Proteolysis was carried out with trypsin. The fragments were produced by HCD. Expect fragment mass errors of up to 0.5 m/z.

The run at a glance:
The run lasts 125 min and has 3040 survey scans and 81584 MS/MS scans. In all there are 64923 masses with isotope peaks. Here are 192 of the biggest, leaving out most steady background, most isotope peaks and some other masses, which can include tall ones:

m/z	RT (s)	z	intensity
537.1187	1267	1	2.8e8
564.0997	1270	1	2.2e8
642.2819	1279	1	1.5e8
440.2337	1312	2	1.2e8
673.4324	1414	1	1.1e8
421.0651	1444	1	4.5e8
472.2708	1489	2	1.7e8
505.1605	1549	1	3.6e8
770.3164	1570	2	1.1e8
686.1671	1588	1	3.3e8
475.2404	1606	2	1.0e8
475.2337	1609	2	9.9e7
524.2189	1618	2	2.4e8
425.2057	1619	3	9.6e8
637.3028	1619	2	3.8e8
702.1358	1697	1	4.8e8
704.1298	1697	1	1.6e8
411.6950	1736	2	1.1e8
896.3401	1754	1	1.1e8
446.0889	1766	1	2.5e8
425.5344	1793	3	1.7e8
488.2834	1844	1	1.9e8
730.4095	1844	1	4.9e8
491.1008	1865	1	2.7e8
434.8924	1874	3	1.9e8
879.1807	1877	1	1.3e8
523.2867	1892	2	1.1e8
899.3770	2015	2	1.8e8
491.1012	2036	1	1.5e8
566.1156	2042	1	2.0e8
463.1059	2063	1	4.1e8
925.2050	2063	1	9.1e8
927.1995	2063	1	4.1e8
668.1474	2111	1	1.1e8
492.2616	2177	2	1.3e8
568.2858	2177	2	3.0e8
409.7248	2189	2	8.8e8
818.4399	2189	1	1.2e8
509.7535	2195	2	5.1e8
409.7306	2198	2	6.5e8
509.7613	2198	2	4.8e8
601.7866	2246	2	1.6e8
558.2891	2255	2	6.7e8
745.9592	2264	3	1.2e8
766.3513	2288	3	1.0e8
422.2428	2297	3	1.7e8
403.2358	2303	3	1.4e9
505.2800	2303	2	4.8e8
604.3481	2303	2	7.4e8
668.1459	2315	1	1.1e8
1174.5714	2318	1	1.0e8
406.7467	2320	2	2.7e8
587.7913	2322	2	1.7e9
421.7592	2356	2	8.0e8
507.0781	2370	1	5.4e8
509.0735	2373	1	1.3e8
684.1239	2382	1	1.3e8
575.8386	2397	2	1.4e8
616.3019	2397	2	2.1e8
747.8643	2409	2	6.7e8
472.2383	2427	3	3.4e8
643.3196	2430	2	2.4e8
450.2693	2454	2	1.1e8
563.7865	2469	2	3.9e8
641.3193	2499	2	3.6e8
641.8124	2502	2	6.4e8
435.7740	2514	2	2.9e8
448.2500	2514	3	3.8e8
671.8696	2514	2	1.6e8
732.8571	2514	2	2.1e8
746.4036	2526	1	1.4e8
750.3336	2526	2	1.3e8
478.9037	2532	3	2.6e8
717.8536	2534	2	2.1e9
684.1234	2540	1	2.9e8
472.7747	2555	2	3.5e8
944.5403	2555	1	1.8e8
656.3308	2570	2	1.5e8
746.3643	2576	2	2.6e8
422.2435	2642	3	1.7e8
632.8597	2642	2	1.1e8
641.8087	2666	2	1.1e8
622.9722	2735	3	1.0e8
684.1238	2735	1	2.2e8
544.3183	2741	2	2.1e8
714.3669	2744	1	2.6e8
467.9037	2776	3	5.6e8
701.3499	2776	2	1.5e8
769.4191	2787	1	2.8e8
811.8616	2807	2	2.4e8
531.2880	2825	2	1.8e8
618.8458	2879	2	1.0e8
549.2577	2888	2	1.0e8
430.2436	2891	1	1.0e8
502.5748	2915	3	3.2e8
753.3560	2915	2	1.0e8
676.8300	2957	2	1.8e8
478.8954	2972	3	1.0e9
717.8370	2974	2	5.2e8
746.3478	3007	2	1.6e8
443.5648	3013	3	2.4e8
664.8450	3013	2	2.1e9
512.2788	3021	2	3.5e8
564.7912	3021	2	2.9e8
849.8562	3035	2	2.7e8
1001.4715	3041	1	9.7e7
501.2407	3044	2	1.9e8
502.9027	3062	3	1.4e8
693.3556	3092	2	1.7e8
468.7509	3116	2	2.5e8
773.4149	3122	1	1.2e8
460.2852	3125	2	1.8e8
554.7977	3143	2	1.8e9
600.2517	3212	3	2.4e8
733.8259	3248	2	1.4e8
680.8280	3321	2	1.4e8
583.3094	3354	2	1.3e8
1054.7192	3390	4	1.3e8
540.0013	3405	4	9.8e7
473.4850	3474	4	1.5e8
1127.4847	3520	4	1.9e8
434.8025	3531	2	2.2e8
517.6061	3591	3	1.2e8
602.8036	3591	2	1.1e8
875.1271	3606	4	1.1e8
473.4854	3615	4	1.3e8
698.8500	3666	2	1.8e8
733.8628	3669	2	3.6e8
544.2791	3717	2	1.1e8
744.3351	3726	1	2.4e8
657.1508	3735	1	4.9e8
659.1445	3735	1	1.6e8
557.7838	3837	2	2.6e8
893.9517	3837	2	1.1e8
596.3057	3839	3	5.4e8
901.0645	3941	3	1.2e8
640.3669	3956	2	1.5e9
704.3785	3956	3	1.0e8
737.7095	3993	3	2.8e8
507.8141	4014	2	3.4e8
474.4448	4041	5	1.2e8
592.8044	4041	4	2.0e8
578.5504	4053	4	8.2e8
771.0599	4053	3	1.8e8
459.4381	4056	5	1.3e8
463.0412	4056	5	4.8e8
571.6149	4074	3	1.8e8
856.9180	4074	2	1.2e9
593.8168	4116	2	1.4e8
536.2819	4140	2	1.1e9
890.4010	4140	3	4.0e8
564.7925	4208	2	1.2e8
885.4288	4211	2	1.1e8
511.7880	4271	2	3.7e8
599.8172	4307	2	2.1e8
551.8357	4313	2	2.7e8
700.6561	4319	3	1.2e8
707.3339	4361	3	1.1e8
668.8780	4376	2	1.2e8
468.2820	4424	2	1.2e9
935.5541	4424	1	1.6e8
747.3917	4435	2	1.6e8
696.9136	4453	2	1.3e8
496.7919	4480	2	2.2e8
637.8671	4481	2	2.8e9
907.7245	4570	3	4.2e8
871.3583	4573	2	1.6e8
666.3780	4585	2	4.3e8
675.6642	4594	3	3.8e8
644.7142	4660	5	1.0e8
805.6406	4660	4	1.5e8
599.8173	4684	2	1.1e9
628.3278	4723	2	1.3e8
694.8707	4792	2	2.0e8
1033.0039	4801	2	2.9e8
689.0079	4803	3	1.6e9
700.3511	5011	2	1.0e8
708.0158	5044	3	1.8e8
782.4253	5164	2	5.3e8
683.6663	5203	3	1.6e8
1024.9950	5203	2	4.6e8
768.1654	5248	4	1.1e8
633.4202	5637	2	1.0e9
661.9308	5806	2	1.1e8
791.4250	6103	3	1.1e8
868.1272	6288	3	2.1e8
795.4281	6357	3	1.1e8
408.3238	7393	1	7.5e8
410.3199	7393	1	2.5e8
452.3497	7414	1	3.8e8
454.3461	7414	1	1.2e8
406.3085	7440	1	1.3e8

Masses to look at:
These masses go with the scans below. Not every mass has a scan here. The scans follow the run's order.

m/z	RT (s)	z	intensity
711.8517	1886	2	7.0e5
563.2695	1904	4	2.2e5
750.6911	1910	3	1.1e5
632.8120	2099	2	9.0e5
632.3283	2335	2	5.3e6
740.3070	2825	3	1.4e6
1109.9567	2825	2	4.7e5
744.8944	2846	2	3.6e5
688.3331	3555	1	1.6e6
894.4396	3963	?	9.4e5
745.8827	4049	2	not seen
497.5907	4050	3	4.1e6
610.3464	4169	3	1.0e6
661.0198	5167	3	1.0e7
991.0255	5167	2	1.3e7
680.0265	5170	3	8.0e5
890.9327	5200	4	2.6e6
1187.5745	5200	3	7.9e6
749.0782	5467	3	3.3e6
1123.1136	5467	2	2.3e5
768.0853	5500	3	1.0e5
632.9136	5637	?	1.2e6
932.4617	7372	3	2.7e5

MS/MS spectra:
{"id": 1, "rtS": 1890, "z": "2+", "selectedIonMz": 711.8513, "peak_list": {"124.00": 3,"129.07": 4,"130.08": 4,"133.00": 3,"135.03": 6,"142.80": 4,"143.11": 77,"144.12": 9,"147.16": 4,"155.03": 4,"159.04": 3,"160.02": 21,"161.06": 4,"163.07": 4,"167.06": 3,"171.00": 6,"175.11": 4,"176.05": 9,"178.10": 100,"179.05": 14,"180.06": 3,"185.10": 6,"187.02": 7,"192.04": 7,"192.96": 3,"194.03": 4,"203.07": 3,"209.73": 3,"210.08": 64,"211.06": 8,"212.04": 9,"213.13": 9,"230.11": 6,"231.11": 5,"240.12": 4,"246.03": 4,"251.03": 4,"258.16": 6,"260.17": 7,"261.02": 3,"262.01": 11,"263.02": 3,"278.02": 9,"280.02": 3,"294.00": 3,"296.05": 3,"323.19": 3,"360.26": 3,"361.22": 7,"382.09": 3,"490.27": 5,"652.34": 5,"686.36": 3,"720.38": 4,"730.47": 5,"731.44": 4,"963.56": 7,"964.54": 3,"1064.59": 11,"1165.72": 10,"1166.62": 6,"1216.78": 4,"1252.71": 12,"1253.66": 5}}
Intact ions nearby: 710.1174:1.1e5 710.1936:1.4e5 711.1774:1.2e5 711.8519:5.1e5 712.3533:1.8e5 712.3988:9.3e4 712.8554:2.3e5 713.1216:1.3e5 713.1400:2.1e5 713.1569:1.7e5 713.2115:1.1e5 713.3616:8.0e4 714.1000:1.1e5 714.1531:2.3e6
Proposed sequence: unknown

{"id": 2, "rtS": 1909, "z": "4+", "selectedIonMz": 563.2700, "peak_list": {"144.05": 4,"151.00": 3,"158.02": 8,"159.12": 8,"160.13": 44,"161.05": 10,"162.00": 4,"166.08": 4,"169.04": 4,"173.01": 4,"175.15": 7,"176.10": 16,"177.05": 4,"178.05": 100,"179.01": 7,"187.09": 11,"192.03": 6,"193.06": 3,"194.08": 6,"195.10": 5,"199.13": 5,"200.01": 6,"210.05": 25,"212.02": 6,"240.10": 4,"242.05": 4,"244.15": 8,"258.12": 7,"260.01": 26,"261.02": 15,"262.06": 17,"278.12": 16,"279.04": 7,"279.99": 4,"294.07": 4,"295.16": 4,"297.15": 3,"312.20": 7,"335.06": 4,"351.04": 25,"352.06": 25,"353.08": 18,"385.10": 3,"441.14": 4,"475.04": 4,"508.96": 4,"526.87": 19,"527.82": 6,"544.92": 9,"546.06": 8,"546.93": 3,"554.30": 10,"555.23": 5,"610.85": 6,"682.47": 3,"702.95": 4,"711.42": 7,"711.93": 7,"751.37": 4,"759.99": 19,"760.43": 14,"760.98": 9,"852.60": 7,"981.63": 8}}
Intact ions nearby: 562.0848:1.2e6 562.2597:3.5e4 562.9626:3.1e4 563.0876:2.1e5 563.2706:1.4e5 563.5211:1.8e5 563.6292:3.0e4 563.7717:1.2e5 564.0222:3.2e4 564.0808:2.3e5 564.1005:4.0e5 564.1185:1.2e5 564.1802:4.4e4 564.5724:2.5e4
Proposed sequence: ADAGEQC[+57.0215]PPSQQEGLKLEHR [99%]
Assignments:
159.12	a2
169.04	b2-H2O
175.15	y1
187.09	b2
240.10	b3-H2O
258.12	b3
295.16	y2-NH3
297.15	b4-H2O
312.20	y2
441.14	y3
554.30	y4
682.47	y5
711.42	y12++
759.99	y13++
852.60	y7
981.63	y8

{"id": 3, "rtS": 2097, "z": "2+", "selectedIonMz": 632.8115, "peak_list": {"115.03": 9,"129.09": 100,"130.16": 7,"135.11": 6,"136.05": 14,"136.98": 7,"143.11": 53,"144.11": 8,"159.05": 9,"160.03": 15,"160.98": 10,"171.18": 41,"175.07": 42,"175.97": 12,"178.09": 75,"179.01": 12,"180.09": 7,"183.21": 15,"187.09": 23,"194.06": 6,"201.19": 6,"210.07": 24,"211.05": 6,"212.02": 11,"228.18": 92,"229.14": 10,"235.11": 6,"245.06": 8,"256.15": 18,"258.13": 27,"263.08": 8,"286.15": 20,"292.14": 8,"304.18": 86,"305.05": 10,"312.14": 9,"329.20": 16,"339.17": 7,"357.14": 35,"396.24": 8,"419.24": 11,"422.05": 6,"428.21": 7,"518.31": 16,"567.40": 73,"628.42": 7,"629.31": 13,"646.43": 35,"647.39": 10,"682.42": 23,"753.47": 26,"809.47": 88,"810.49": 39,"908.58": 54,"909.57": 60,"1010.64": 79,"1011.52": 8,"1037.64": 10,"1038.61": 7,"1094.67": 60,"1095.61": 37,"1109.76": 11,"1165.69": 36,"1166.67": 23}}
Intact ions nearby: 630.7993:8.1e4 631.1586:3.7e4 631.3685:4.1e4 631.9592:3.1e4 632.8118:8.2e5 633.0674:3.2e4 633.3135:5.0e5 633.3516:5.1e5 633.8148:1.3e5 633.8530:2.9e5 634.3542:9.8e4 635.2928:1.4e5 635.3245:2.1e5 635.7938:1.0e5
Proposed sequence: VAGEVYQVDER [99%]
Assignments:
136.05	Y immonium
143.11	a2
171.18	b2
175.07	y1
210.07	b3-H2O
228.18	b3
286.15	y2-H2O
304.18	y2
329.20	a4
339.17	b4-H2O
357.14	b4
396.24	y6-H2O++
419.24	y3
428.21	a5
518.31	y4
628.42	y5-H2O
629.31	y5-NH3
646.43	y5
647.39	y5 iso1
809.47	y6
810.49	y6 iso1
908.58	y7
1037.64	y8
1038.61	y8 iso1
1094.67	y9
1095.61	y9 iso1
1165.69	y10
1166.67	y10 iso1

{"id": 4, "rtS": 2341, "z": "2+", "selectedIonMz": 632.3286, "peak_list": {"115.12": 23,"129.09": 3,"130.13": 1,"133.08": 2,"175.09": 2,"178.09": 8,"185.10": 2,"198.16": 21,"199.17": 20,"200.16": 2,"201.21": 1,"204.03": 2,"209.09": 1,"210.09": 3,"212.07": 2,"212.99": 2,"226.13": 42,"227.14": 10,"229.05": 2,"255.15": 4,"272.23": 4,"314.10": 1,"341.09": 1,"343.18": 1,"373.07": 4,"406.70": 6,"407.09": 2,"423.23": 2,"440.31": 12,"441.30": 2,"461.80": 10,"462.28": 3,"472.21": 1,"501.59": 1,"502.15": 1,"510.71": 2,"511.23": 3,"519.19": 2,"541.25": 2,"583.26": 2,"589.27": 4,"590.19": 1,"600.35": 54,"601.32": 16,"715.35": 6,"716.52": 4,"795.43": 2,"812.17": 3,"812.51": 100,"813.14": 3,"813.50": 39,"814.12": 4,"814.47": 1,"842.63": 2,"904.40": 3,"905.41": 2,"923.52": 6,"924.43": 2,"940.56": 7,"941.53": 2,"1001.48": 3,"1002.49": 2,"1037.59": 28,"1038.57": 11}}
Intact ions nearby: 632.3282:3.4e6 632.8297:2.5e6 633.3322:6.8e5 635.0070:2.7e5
Proposed sequence: LLPQPDC[+57.0215]PAPR [99%]
Assignments:
175.09	y1
255.15	y2-NH3
272.23	y2
406.70	y7++
440.31	y4
441.30	y4 iso1
461.80	y8-H2O++
583.26	y5-NH3
600.35	y5
601.32	y5 iso1
715.35	y6
795.43	y7-NH3
812.51	y7
904.40	b8-NH3
905.41	b8-NH3 iso1
923.52	y8-NH3
924.43	y8-NH3 iso1
940.56	y8
941.53	y8 iso1
1037.59	y9
1038.57	y9 iso1

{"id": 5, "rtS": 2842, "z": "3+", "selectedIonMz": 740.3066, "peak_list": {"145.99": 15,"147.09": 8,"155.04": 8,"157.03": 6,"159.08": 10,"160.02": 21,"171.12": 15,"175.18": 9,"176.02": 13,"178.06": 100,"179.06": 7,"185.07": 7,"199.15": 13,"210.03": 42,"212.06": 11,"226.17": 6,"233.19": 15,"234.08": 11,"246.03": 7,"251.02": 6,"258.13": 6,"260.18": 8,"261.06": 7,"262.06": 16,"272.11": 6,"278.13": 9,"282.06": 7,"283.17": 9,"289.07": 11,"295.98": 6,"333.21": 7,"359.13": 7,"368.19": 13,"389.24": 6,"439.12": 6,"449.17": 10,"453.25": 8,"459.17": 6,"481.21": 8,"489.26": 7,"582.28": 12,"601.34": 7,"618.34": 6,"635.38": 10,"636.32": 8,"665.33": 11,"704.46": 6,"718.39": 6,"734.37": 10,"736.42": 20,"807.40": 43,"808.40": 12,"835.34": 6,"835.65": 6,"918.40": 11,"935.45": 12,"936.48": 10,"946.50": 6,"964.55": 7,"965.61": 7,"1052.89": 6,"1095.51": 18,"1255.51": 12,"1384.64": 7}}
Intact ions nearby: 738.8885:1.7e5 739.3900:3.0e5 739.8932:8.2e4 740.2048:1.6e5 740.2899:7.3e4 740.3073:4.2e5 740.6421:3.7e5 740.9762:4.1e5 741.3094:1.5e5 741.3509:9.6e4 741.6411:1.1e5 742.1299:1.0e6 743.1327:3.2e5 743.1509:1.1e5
Proposed sequence: TPPSPGQAVEC[+57.0215]C[+57.0215]QGDWC[+57.0215]NR [99%]
Assignments:
159.08	W immonium
171.12	a2
175.18	y1
199.15	b2
272.11	y2-NH3
278.13	b3-H2O
289.07	y2
449.17	y3
618.34	y4-NH3
635.38	y4
665.33	b7
718.39	b8-H2O
734.37	p-H2O+++
736.42	b8
807.40	y6
808.40	y6 iso1
835.34	b9
918.40	y7-NH3
935.45	y7
946.50	b10-H2O
964.55	b10
1095.51	y8
1255.51	y9

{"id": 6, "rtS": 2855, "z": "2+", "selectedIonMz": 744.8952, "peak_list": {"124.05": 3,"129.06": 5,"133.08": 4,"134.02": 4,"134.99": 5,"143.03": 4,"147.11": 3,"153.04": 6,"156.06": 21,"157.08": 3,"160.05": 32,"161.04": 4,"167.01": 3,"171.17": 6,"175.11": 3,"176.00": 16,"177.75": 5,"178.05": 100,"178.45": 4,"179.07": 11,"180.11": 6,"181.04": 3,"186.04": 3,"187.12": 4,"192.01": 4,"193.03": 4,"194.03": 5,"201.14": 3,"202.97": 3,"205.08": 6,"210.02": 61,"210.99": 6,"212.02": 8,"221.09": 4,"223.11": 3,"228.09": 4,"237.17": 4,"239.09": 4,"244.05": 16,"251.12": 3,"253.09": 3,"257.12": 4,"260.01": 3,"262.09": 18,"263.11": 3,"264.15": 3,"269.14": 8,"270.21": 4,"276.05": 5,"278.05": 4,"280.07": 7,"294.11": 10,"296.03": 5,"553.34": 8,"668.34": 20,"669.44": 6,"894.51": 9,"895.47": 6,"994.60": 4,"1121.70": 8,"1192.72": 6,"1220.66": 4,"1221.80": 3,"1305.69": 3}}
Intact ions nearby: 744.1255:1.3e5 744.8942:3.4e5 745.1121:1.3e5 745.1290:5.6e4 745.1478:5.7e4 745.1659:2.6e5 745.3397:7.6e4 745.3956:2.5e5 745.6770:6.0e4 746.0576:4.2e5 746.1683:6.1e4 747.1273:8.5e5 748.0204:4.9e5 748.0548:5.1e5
Proposed sequence: RLPADDPEVQVLH [80%]
Assignments:
129.06	a1
156.06	y1
251.12	y2-H2O
253.09	b2-NH3
269.14	y2
270.21	b2
553.34	b5
668.34	b6
669.44	b6 iso1
894.51	b8
895.47	b8 iso1
1121.70	b10
1220.66	b11
1221.80	b11 iso1
1305.69	a12

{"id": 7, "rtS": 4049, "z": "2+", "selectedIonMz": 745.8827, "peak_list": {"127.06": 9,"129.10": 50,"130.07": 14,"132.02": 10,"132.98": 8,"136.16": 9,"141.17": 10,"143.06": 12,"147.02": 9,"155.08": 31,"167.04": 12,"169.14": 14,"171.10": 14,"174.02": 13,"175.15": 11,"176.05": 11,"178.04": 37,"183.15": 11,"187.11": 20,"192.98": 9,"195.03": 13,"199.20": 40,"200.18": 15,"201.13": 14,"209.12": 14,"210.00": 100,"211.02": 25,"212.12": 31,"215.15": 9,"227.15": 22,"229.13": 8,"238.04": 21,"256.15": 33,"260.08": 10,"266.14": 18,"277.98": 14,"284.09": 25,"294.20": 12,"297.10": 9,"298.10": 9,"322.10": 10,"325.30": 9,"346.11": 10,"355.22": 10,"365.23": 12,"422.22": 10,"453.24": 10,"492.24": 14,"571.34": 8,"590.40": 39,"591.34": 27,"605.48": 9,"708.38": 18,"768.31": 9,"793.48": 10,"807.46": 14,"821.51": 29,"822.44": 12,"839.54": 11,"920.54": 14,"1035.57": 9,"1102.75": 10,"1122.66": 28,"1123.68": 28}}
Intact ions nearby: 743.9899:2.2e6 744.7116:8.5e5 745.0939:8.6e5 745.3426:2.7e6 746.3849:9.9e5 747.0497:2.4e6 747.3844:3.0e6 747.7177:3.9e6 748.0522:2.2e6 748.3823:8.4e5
Proposed sequence: PGTLSDLSDLHAHK [99%]
Assignments:
127.06	a2
129.10	y1-H2O
147.02	y1
155.08	b2
238.04	b3-H2O
256.15	b3
266.14	y2-H2O
284.09	y2
355.22	y3
492.24	y4
571.34	b6
605.48	y5
807.46	y7
920.54	y8
1035.57	y9
1122.66	y10

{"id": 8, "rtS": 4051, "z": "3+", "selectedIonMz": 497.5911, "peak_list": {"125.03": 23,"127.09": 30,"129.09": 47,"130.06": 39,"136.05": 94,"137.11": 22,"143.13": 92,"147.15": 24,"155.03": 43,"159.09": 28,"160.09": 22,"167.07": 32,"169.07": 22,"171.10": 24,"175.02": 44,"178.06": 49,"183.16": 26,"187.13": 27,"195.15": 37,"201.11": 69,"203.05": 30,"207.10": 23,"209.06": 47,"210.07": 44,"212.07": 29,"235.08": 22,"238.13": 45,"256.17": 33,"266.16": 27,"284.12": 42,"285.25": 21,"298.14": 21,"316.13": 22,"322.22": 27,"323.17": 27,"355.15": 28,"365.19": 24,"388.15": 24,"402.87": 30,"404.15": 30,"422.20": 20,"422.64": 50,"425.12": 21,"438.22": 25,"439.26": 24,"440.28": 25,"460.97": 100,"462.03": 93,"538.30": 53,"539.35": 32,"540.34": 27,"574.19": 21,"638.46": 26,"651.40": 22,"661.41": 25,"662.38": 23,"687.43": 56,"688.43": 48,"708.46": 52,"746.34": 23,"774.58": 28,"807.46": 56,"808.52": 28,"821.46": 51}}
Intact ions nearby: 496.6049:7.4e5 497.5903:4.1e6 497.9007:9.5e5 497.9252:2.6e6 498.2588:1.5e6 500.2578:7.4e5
The same neutral mass as scan 7, at another charge and at about the same time. Recurring here: scan 7's b2, b3, y1, y2, y3 and y7.
Proposed sequence: PGTLSDLSDLHAHK [99%]
Assignments:
127.09	a2
129.09	y1-H2O
147.15	y1
155.03	b2
256.17	b3
266.16	y2-H2O
284.12	y2
355.15	y3
404.15	y7++
438.22	b5-H2O
460.97	y8++
807.46	y7
808.52	y7 iso1

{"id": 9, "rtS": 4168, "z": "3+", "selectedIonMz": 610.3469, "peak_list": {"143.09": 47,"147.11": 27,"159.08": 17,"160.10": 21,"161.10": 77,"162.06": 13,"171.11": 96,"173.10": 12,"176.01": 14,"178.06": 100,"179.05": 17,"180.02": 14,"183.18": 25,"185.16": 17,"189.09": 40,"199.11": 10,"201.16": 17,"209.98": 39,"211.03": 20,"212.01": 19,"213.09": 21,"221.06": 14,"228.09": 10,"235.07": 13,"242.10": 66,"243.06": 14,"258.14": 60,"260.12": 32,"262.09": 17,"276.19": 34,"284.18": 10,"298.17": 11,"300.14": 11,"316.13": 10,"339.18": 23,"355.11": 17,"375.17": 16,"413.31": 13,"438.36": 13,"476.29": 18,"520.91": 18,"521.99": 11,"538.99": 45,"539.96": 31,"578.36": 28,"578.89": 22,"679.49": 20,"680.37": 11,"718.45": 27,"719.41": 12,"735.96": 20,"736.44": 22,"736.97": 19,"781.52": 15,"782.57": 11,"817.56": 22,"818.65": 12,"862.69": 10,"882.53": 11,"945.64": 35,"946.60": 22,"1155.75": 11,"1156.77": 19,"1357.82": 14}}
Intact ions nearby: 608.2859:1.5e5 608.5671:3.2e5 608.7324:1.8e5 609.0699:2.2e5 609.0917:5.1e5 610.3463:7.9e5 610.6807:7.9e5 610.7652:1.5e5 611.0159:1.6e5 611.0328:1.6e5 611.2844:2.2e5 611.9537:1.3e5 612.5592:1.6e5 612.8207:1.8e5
Proposed sequence: TSAVLSDPLKVELTVEK [99%]
Assignments:
147.11	y1
161.10	a2
171.11	b2-H2O
189.09	b2
242.10	b3-H2O
260.12	b3
276.19	y2
316.13	y8+++
375.17	y3
476.29	y4
520.91	y9-H2O++
578.36	y10++
679.49	y12++
718.45	y6
719.41	y6 iso1
735.96	y13++
817.56	y7
818.65	y7 iso1
945.64	y8
946.60	y8 iso1
1155.75	y10
1357.82	y12

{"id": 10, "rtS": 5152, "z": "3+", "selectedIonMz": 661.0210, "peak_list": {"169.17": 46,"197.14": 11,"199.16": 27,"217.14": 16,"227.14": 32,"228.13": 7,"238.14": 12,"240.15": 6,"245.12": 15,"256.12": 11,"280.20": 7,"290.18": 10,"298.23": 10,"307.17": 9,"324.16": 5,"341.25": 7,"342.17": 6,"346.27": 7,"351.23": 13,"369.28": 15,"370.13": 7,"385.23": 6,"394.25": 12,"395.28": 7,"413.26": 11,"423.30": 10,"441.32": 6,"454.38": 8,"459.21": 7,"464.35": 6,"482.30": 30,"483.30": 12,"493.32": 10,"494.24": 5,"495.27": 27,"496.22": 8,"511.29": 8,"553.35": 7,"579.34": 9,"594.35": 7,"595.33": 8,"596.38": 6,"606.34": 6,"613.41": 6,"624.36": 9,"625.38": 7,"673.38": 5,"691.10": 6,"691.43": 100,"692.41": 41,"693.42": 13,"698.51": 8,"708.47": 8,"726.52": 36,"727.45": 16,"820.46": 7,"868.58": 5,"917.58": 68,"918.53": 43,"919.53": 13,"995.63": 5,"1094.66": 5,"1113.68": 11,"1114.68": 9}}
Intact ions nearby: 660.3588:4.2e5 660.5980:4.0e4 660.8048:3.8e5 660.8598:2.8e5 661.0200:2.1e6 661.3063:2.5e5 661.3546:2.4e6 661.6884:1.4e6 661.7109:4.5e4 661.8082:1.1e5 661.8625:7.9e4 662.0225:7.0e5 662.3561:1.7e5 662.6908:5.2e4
Proposed sequence: AAPASILPFPVPEPVTSC[+57.0215]K [99%]
Assignments:
240.15	b3
290.18	y2-NH3
307.17	y2
346.27	y6++
394.25	y3
493.32	b6-H2O
495.27	y4
496.22	y4 iso1
511.29	b6
594.35	y5
606.34	b7-H2O
624.36	b7
673.38	y6-H2O
691.43	y6
692.41	y6 iso1
820.46	y7
868.58	b9
917.58	y8
918.53	y8 iso1
1113.68	y10
1114.68	y10 iso1

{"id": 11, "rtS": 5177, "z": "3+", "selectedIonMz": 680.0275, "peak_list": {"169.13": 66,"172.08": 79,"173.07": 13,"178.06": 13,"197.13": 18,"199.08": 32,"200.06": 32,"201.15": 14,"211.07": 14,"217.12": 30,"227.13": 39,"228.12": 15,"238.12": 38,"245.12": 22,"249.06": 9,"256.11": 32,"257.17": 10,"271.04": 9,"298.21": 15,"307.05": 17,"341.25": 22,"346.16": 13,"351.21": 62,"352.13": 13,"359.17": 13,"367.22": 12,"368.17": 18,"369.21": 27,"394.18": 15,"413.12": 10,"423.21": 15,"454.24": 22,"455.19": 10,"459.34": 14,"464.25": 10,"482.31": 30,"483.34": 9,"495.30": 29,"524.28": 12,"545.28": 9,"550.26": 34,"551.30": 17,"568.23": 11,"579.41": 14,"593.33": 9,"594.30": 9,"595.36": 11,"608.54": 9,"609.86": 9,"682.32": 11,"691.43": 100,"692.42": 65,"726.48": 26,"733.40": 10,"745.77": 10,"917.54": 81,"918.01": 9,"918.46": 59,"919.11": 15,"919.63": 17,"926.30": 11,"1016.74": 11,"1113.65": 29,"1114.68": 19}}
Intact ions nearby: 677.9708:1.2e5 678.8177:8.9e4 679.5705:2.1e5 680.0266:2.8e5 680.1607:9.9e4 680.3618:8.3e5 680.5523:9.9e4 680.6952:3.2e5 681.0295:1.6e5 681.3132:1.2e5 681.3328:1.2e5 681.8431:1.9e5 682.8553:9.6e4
Compared with scan 10, the neutral mass is about 57.02 Da heavier. The peaks in common include scan 10's y3, y4, y6, y8 and y10.
Proposed sequence: [+57.0215]-AAPASILPFPVPEPVTSC[+57.0215]K [70%]
Assignments:
172.08	a2
368.17	b4
394.18	y3
459.34	y8++
495.30	y4
609.86	b12++
691.43	y6
917.54	y8
1113.65	y10
1114.68	y10 iso1

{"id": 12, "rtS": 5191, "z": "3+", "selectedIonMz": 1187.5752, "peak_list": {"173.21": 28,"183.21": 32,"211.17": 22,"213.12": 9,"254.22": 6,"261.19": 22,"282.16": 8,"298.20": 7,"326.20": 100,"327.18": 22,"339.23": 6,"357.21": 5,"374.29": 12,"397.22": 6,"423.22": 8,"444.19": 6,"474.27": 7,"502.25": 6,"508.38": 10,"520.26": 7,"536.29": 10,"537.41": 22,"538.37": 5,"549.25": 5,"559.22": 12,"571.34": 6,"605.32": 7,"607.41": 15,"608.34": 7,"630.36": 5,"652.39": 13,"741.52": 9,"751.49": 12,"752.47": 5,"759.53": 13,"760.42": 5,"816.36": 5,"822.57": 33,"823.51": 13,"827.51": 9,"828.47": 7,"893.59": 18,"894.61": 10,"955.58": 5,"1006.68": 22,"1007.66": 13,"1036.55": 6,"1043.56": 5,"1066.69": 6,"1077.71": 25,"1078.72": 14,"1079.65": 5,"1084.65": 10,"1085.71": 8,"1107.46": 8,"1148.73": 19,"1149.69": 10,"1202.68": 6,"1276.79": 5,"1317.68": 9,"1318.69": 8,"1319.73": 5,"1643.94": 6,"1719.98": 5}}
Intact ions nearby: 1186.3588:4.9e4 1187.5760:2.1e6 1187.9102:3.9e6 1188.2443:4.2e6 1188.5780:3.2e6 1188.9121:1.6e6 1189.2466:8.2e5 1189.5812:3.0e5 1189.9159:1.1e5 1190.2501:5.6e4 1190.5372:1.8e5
Proposed sequence: SIPLDPIAGYKEPAC[+57.0215]DDPDTEQAALAAVDYINK [90%]
Assignments:
173.21	a2
183.21	b2-H2O
261.19	y2
298.20	b3
357.21	y3-NH3
374.29	y3
508.38	b5-H2O
537.41	y4
538.37	y4 iso1
652.39	y5
751.49	y6
752.47	y6 iso1
822.57	y7
823.51	y7 iso1
893.59	y8
894.61	y8 iso1
1006.68	y9
1007.66	y9 iso1
1077.71	y10
1148.73	y11
1149.69	y11 iso1
1276.79	y12

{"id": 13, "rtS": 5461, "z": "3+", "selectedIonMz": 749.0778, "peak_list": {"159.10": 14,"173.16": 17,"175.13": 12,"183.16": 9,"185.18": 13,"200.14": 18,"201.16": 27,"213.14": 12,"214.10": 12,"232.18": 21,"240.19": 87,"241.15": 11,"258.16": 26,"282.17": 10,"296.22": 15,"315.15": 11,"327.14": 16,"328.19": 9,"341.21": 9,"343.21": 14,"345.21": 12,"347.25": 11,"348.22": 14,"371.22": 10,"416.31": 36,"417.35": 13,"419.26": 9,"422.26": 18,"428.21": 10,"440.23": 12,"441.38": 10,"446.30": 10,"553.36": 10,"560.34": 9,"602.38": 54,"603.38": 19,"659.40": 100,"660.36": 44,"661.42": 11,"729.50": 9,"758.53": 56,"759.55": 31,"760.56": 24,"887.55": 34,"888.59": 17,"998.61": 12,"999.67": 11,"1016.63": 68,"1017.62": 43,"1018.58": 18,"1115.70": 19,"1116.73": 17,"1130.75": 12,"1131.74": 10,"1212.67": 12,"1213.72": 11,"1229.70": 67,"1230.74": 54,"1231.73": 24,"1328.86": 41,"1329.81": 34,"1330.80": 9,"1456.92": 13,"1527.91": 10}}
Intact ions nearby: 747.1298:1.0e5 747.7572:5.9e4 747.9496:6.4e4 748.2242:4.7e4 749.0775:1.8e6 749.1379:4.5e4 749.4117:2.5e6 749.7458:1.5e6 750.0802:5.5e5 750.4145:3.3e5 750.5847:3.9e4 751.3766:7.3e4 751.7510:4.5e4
Proposed sequence: ASVISLFAKVNVEEVGGEALGR [50%]; alternatively ASVLSLFAKVNVEEVGGEALGR [50%]
Assignments for the leading candidate:
159.10	b2
173.16	y3++
175.13	y1
214.10	y2-H2O
232.18	y2
240.19	b3-H2O
258.16	b3
345.21	y3
371.22	b4
416.31	y4
417.35	y4 iso1
440.23	b5-H2O
553.36	b6-H2O
602.38	y6
603.38	y6 iso1
659.40	y7
660.36	y7 iso1
758.53	y8
759.55	y8 iso1
887.55	y9
888.59	y9 iso1
1016.63	b10 or y10
1115.70	y11
1130.75	b11
1131.74	b11 iso1
1229.70	y12
1230.74	y12 iso1
1328.86	y13
1329.81	y13 iso1
1456.92	y14
1527.91	y15

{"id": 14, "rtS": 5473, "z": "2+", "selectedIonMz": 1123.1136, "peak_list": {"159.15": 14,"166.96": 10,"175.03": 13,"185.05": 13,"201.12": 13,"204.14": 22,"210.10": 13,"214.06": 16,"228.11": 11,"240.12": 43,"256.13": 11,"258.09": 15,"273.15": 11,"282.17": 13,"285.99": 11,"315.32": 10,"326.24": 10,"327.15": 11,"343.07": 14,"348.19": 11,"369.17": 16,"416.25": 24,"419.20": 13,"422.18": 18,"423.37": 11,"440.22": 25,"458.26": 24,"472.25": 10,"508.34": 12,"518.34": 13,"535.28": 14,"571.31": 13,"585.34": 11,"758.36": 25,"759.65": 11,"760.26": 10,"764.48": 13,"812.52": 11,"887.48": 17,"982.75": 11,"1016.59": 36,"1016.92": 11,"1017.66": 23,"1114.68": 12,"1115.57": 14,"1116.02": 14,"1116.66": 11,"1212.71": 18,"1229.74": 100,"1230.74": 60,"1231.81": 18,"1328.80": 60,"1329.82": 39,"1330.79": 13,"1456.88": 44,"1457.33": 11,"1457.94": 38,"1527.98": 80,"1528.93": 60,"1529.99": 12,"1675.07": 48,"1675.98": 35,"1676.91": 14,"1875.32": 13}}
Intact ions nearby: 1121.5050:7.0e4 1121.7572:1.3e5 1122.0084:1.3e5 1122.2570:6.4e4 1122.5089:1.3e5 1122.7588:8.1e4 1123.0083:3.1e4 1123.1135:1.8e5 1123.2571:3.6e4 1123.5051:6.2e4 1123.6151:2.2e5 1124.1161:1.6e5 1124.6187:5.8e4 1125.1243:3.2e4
Proposed sequence: ASVISLFAKVNVEEVGGEALGR [50%]; alternatively ASVLSLFAKVNVEEVGGEALGR [50%]
Assignments for the leading candidate:
159.15	b2
175.03	y1
214.06	y2-H2O
240.12	b3-H2O
258.09	b3
327.15	y3-H2O
416.25	y4
440.22	b5-H2O
458.26	b5
571.31	b6
585.34	y6-NH3
758.36	y8
764.48	y15++
887.48	y9
1016.59	y10 or b10
1115.57	y11
1212.71	b12-NH3 or y12-NH3
1229.74	y12 or b12
1328.80	y13
1329.82	y13 iso1
1456.88	y14
1527.98	y15
1528.93	y15 iso1
1675.07	y16
1675.98	y16 iso1

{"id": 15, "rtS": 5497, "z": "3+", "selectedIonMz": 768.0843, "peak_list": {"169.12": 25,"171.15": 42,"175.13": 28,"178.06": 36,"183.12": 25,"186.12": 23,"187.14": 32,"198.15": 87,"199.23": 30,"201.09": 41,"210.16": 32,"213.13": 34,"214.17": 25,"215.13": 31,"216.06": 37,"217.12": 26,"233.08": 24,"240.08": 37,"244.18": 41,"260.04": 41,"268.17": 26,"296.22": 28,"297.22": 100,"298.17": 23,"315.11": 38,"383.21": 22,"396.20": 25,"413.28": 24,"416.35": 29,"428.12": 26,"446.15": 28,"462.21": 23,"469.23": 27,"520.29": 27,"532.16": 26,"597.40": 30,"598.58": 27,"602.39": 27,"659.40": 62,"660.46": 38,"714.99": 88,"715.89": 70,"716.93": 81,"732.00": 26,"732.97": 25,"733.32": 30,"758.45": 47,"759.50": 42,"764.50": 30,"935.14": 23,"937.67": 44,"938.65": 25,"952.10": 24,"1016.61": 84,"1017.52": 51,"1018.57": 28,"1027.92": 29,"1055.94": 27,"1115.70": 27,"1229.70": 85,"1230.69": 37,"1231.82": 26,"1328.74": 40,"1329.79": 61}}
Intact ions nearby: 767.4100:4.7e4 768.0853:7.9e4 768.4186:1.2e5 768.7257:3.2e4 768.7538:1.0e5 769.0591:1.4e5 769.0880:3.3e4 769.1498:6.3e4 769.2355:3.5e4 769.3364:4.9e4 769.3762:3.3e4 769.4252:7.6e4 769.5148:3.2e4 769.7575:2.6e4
Proposed sequence: [+57.0215]-ASVISLFAKVNVEEVGGEALGR [35%]; alternatively [+57.0215]-ASVLSLFAKVNVEEVGGEALGR [35%]
Assignments for the leading candidate:
175.13	y1
198.15	b2-H2O
216.06	b2
297.22	b3-H2O
315.11	b3
416.35	y4
602.39	y6
659.40	y7
758.45	y8
935.14	b18-H2O++
1016.61	y10
1017.52	y10 iso1
1115.70	y11
1229.70	y12
1230.69	y12 iso1
1328.74	y13

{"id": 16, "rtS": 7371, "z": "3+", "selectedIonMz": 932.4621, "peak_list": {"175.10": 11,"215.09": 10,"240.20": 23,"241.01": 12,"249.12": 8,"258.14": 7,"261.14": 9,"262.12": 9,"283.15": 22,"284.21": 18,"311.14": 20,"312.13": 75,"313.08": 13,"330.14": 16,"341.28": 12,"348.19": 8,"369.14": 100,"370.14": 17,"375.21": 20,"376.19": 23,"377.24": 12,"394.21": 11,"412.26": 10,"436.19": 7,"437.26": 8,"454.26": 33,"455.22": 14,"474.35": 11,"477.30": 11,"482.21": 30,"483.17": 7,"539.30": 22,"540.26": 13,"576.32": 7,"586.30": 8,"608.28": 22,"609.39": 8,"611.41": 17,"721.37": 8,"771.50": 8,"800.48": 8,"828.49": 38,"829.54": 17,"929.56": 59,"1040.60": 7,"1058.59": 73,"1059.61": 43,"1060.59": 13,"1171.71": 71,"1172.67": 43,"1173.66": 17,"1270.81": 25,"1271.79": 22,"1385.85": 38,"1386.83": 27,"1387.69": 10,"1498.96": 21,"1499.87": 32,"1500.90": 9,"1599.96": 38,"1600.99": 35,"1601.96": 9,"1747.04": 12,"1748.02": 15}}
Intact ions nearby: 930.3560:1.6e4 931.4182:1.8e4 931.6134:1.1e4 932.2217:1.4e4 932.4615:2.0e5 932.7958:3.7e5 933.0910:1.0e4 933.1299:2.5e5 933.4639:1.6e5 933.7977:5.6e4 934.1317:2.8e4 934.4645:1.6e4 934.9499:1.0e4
Proposed sequence: [-17.0265]-QEAGLGSLFYFTLDVLETGC[+57.0215]HVLSR [99%]
Assignments:
175.10	y1
312.13	b3
341.28	a4
369.14	b4
370.14	b4 iso1
375.21	y3
474.35	y4
482.21	b5
483.17	b5 iso1
539.30	b6
586.30	y10++
608.28	b7-H2O
611.41	y5
721.37	b8-H2O
771.50	y6
800.48	y14++
828.49	y7
829.54	y7 iso1
929.56	y8
1040.60	y9-H2O
1058.59	y9
1059.61	y9 iso1
1171.71	y10
1172.67	y10 iso1
1270.81	y11
1271.79	y11 iso1
1385.85	y12
1386.83	y12 iso1
1498.96	y13
1599.96	y14
1600.99	y14 iso1
1747.04	y15
1748.02	y15 iso1

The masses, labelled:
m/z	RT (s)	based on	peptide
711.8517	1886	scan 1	no label
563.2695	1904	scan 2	ADAGEQC[+57.0215]PPSQQEGLKLEHR
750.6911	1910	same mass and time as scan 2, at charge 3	ADAGEQC[+57.0215]PPSQQEGLKLEHR
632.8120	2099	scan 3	VAGEVYQVDER
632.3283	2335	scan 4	LLPQPDC[+57.0215]PAPR
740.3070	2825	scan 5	TPPSPGQAVEC[+57.0215]C[+57.0215]QGDWC[+57.0215]NR
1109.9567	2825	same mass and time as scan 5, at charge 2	TPPSPGQAVEC[+57.0215]C[+57.0215]QGDWC[+57.0215]NR
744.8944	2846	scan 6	RLPADDPEVQVLH (uncertain)
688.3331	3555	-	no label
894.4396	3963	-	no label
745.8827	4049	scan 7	PGTLSDLSDLHAHK
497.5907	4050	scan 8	PGTLSDLSDLHAHK
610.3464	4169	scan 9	TSAVLSDPLKVELTVEK
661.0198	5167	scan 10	AAPASILPFPVPEPVTSC[+57.0215]K
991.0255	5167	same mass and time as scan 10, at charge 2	AAPASILPFPVPEPVTSC[+57.0215]K
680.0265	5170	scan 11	[+57.0215]-AAPASILPFPVPEPVTSC[+57.0215]K (uncertain)
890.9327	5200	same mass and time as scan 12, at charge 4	SIPLDPIAGYKEPAC[+57.0215]DDPDTEQAALAAVDYINK
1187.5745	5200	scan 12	SIPLDPIAGYKEPAC[+57.0215]DDPDTEQAALAAVDYINK
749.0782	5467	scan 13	ASVISLFAKVNVEEVGGEALGR (I or L uncertain)
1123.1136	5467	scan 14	ASVISLFAKVNVEEVGGEALGR (I or L uncertain)
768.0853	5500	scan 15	[+57.0215]-ASVISLFAKVNVEEVGGEALGR (only a guess)
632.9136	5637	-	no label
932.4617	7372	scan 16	[-17.0265]-QEAGLGSLFYFTLDVLETGC[+57.0215]HVLSR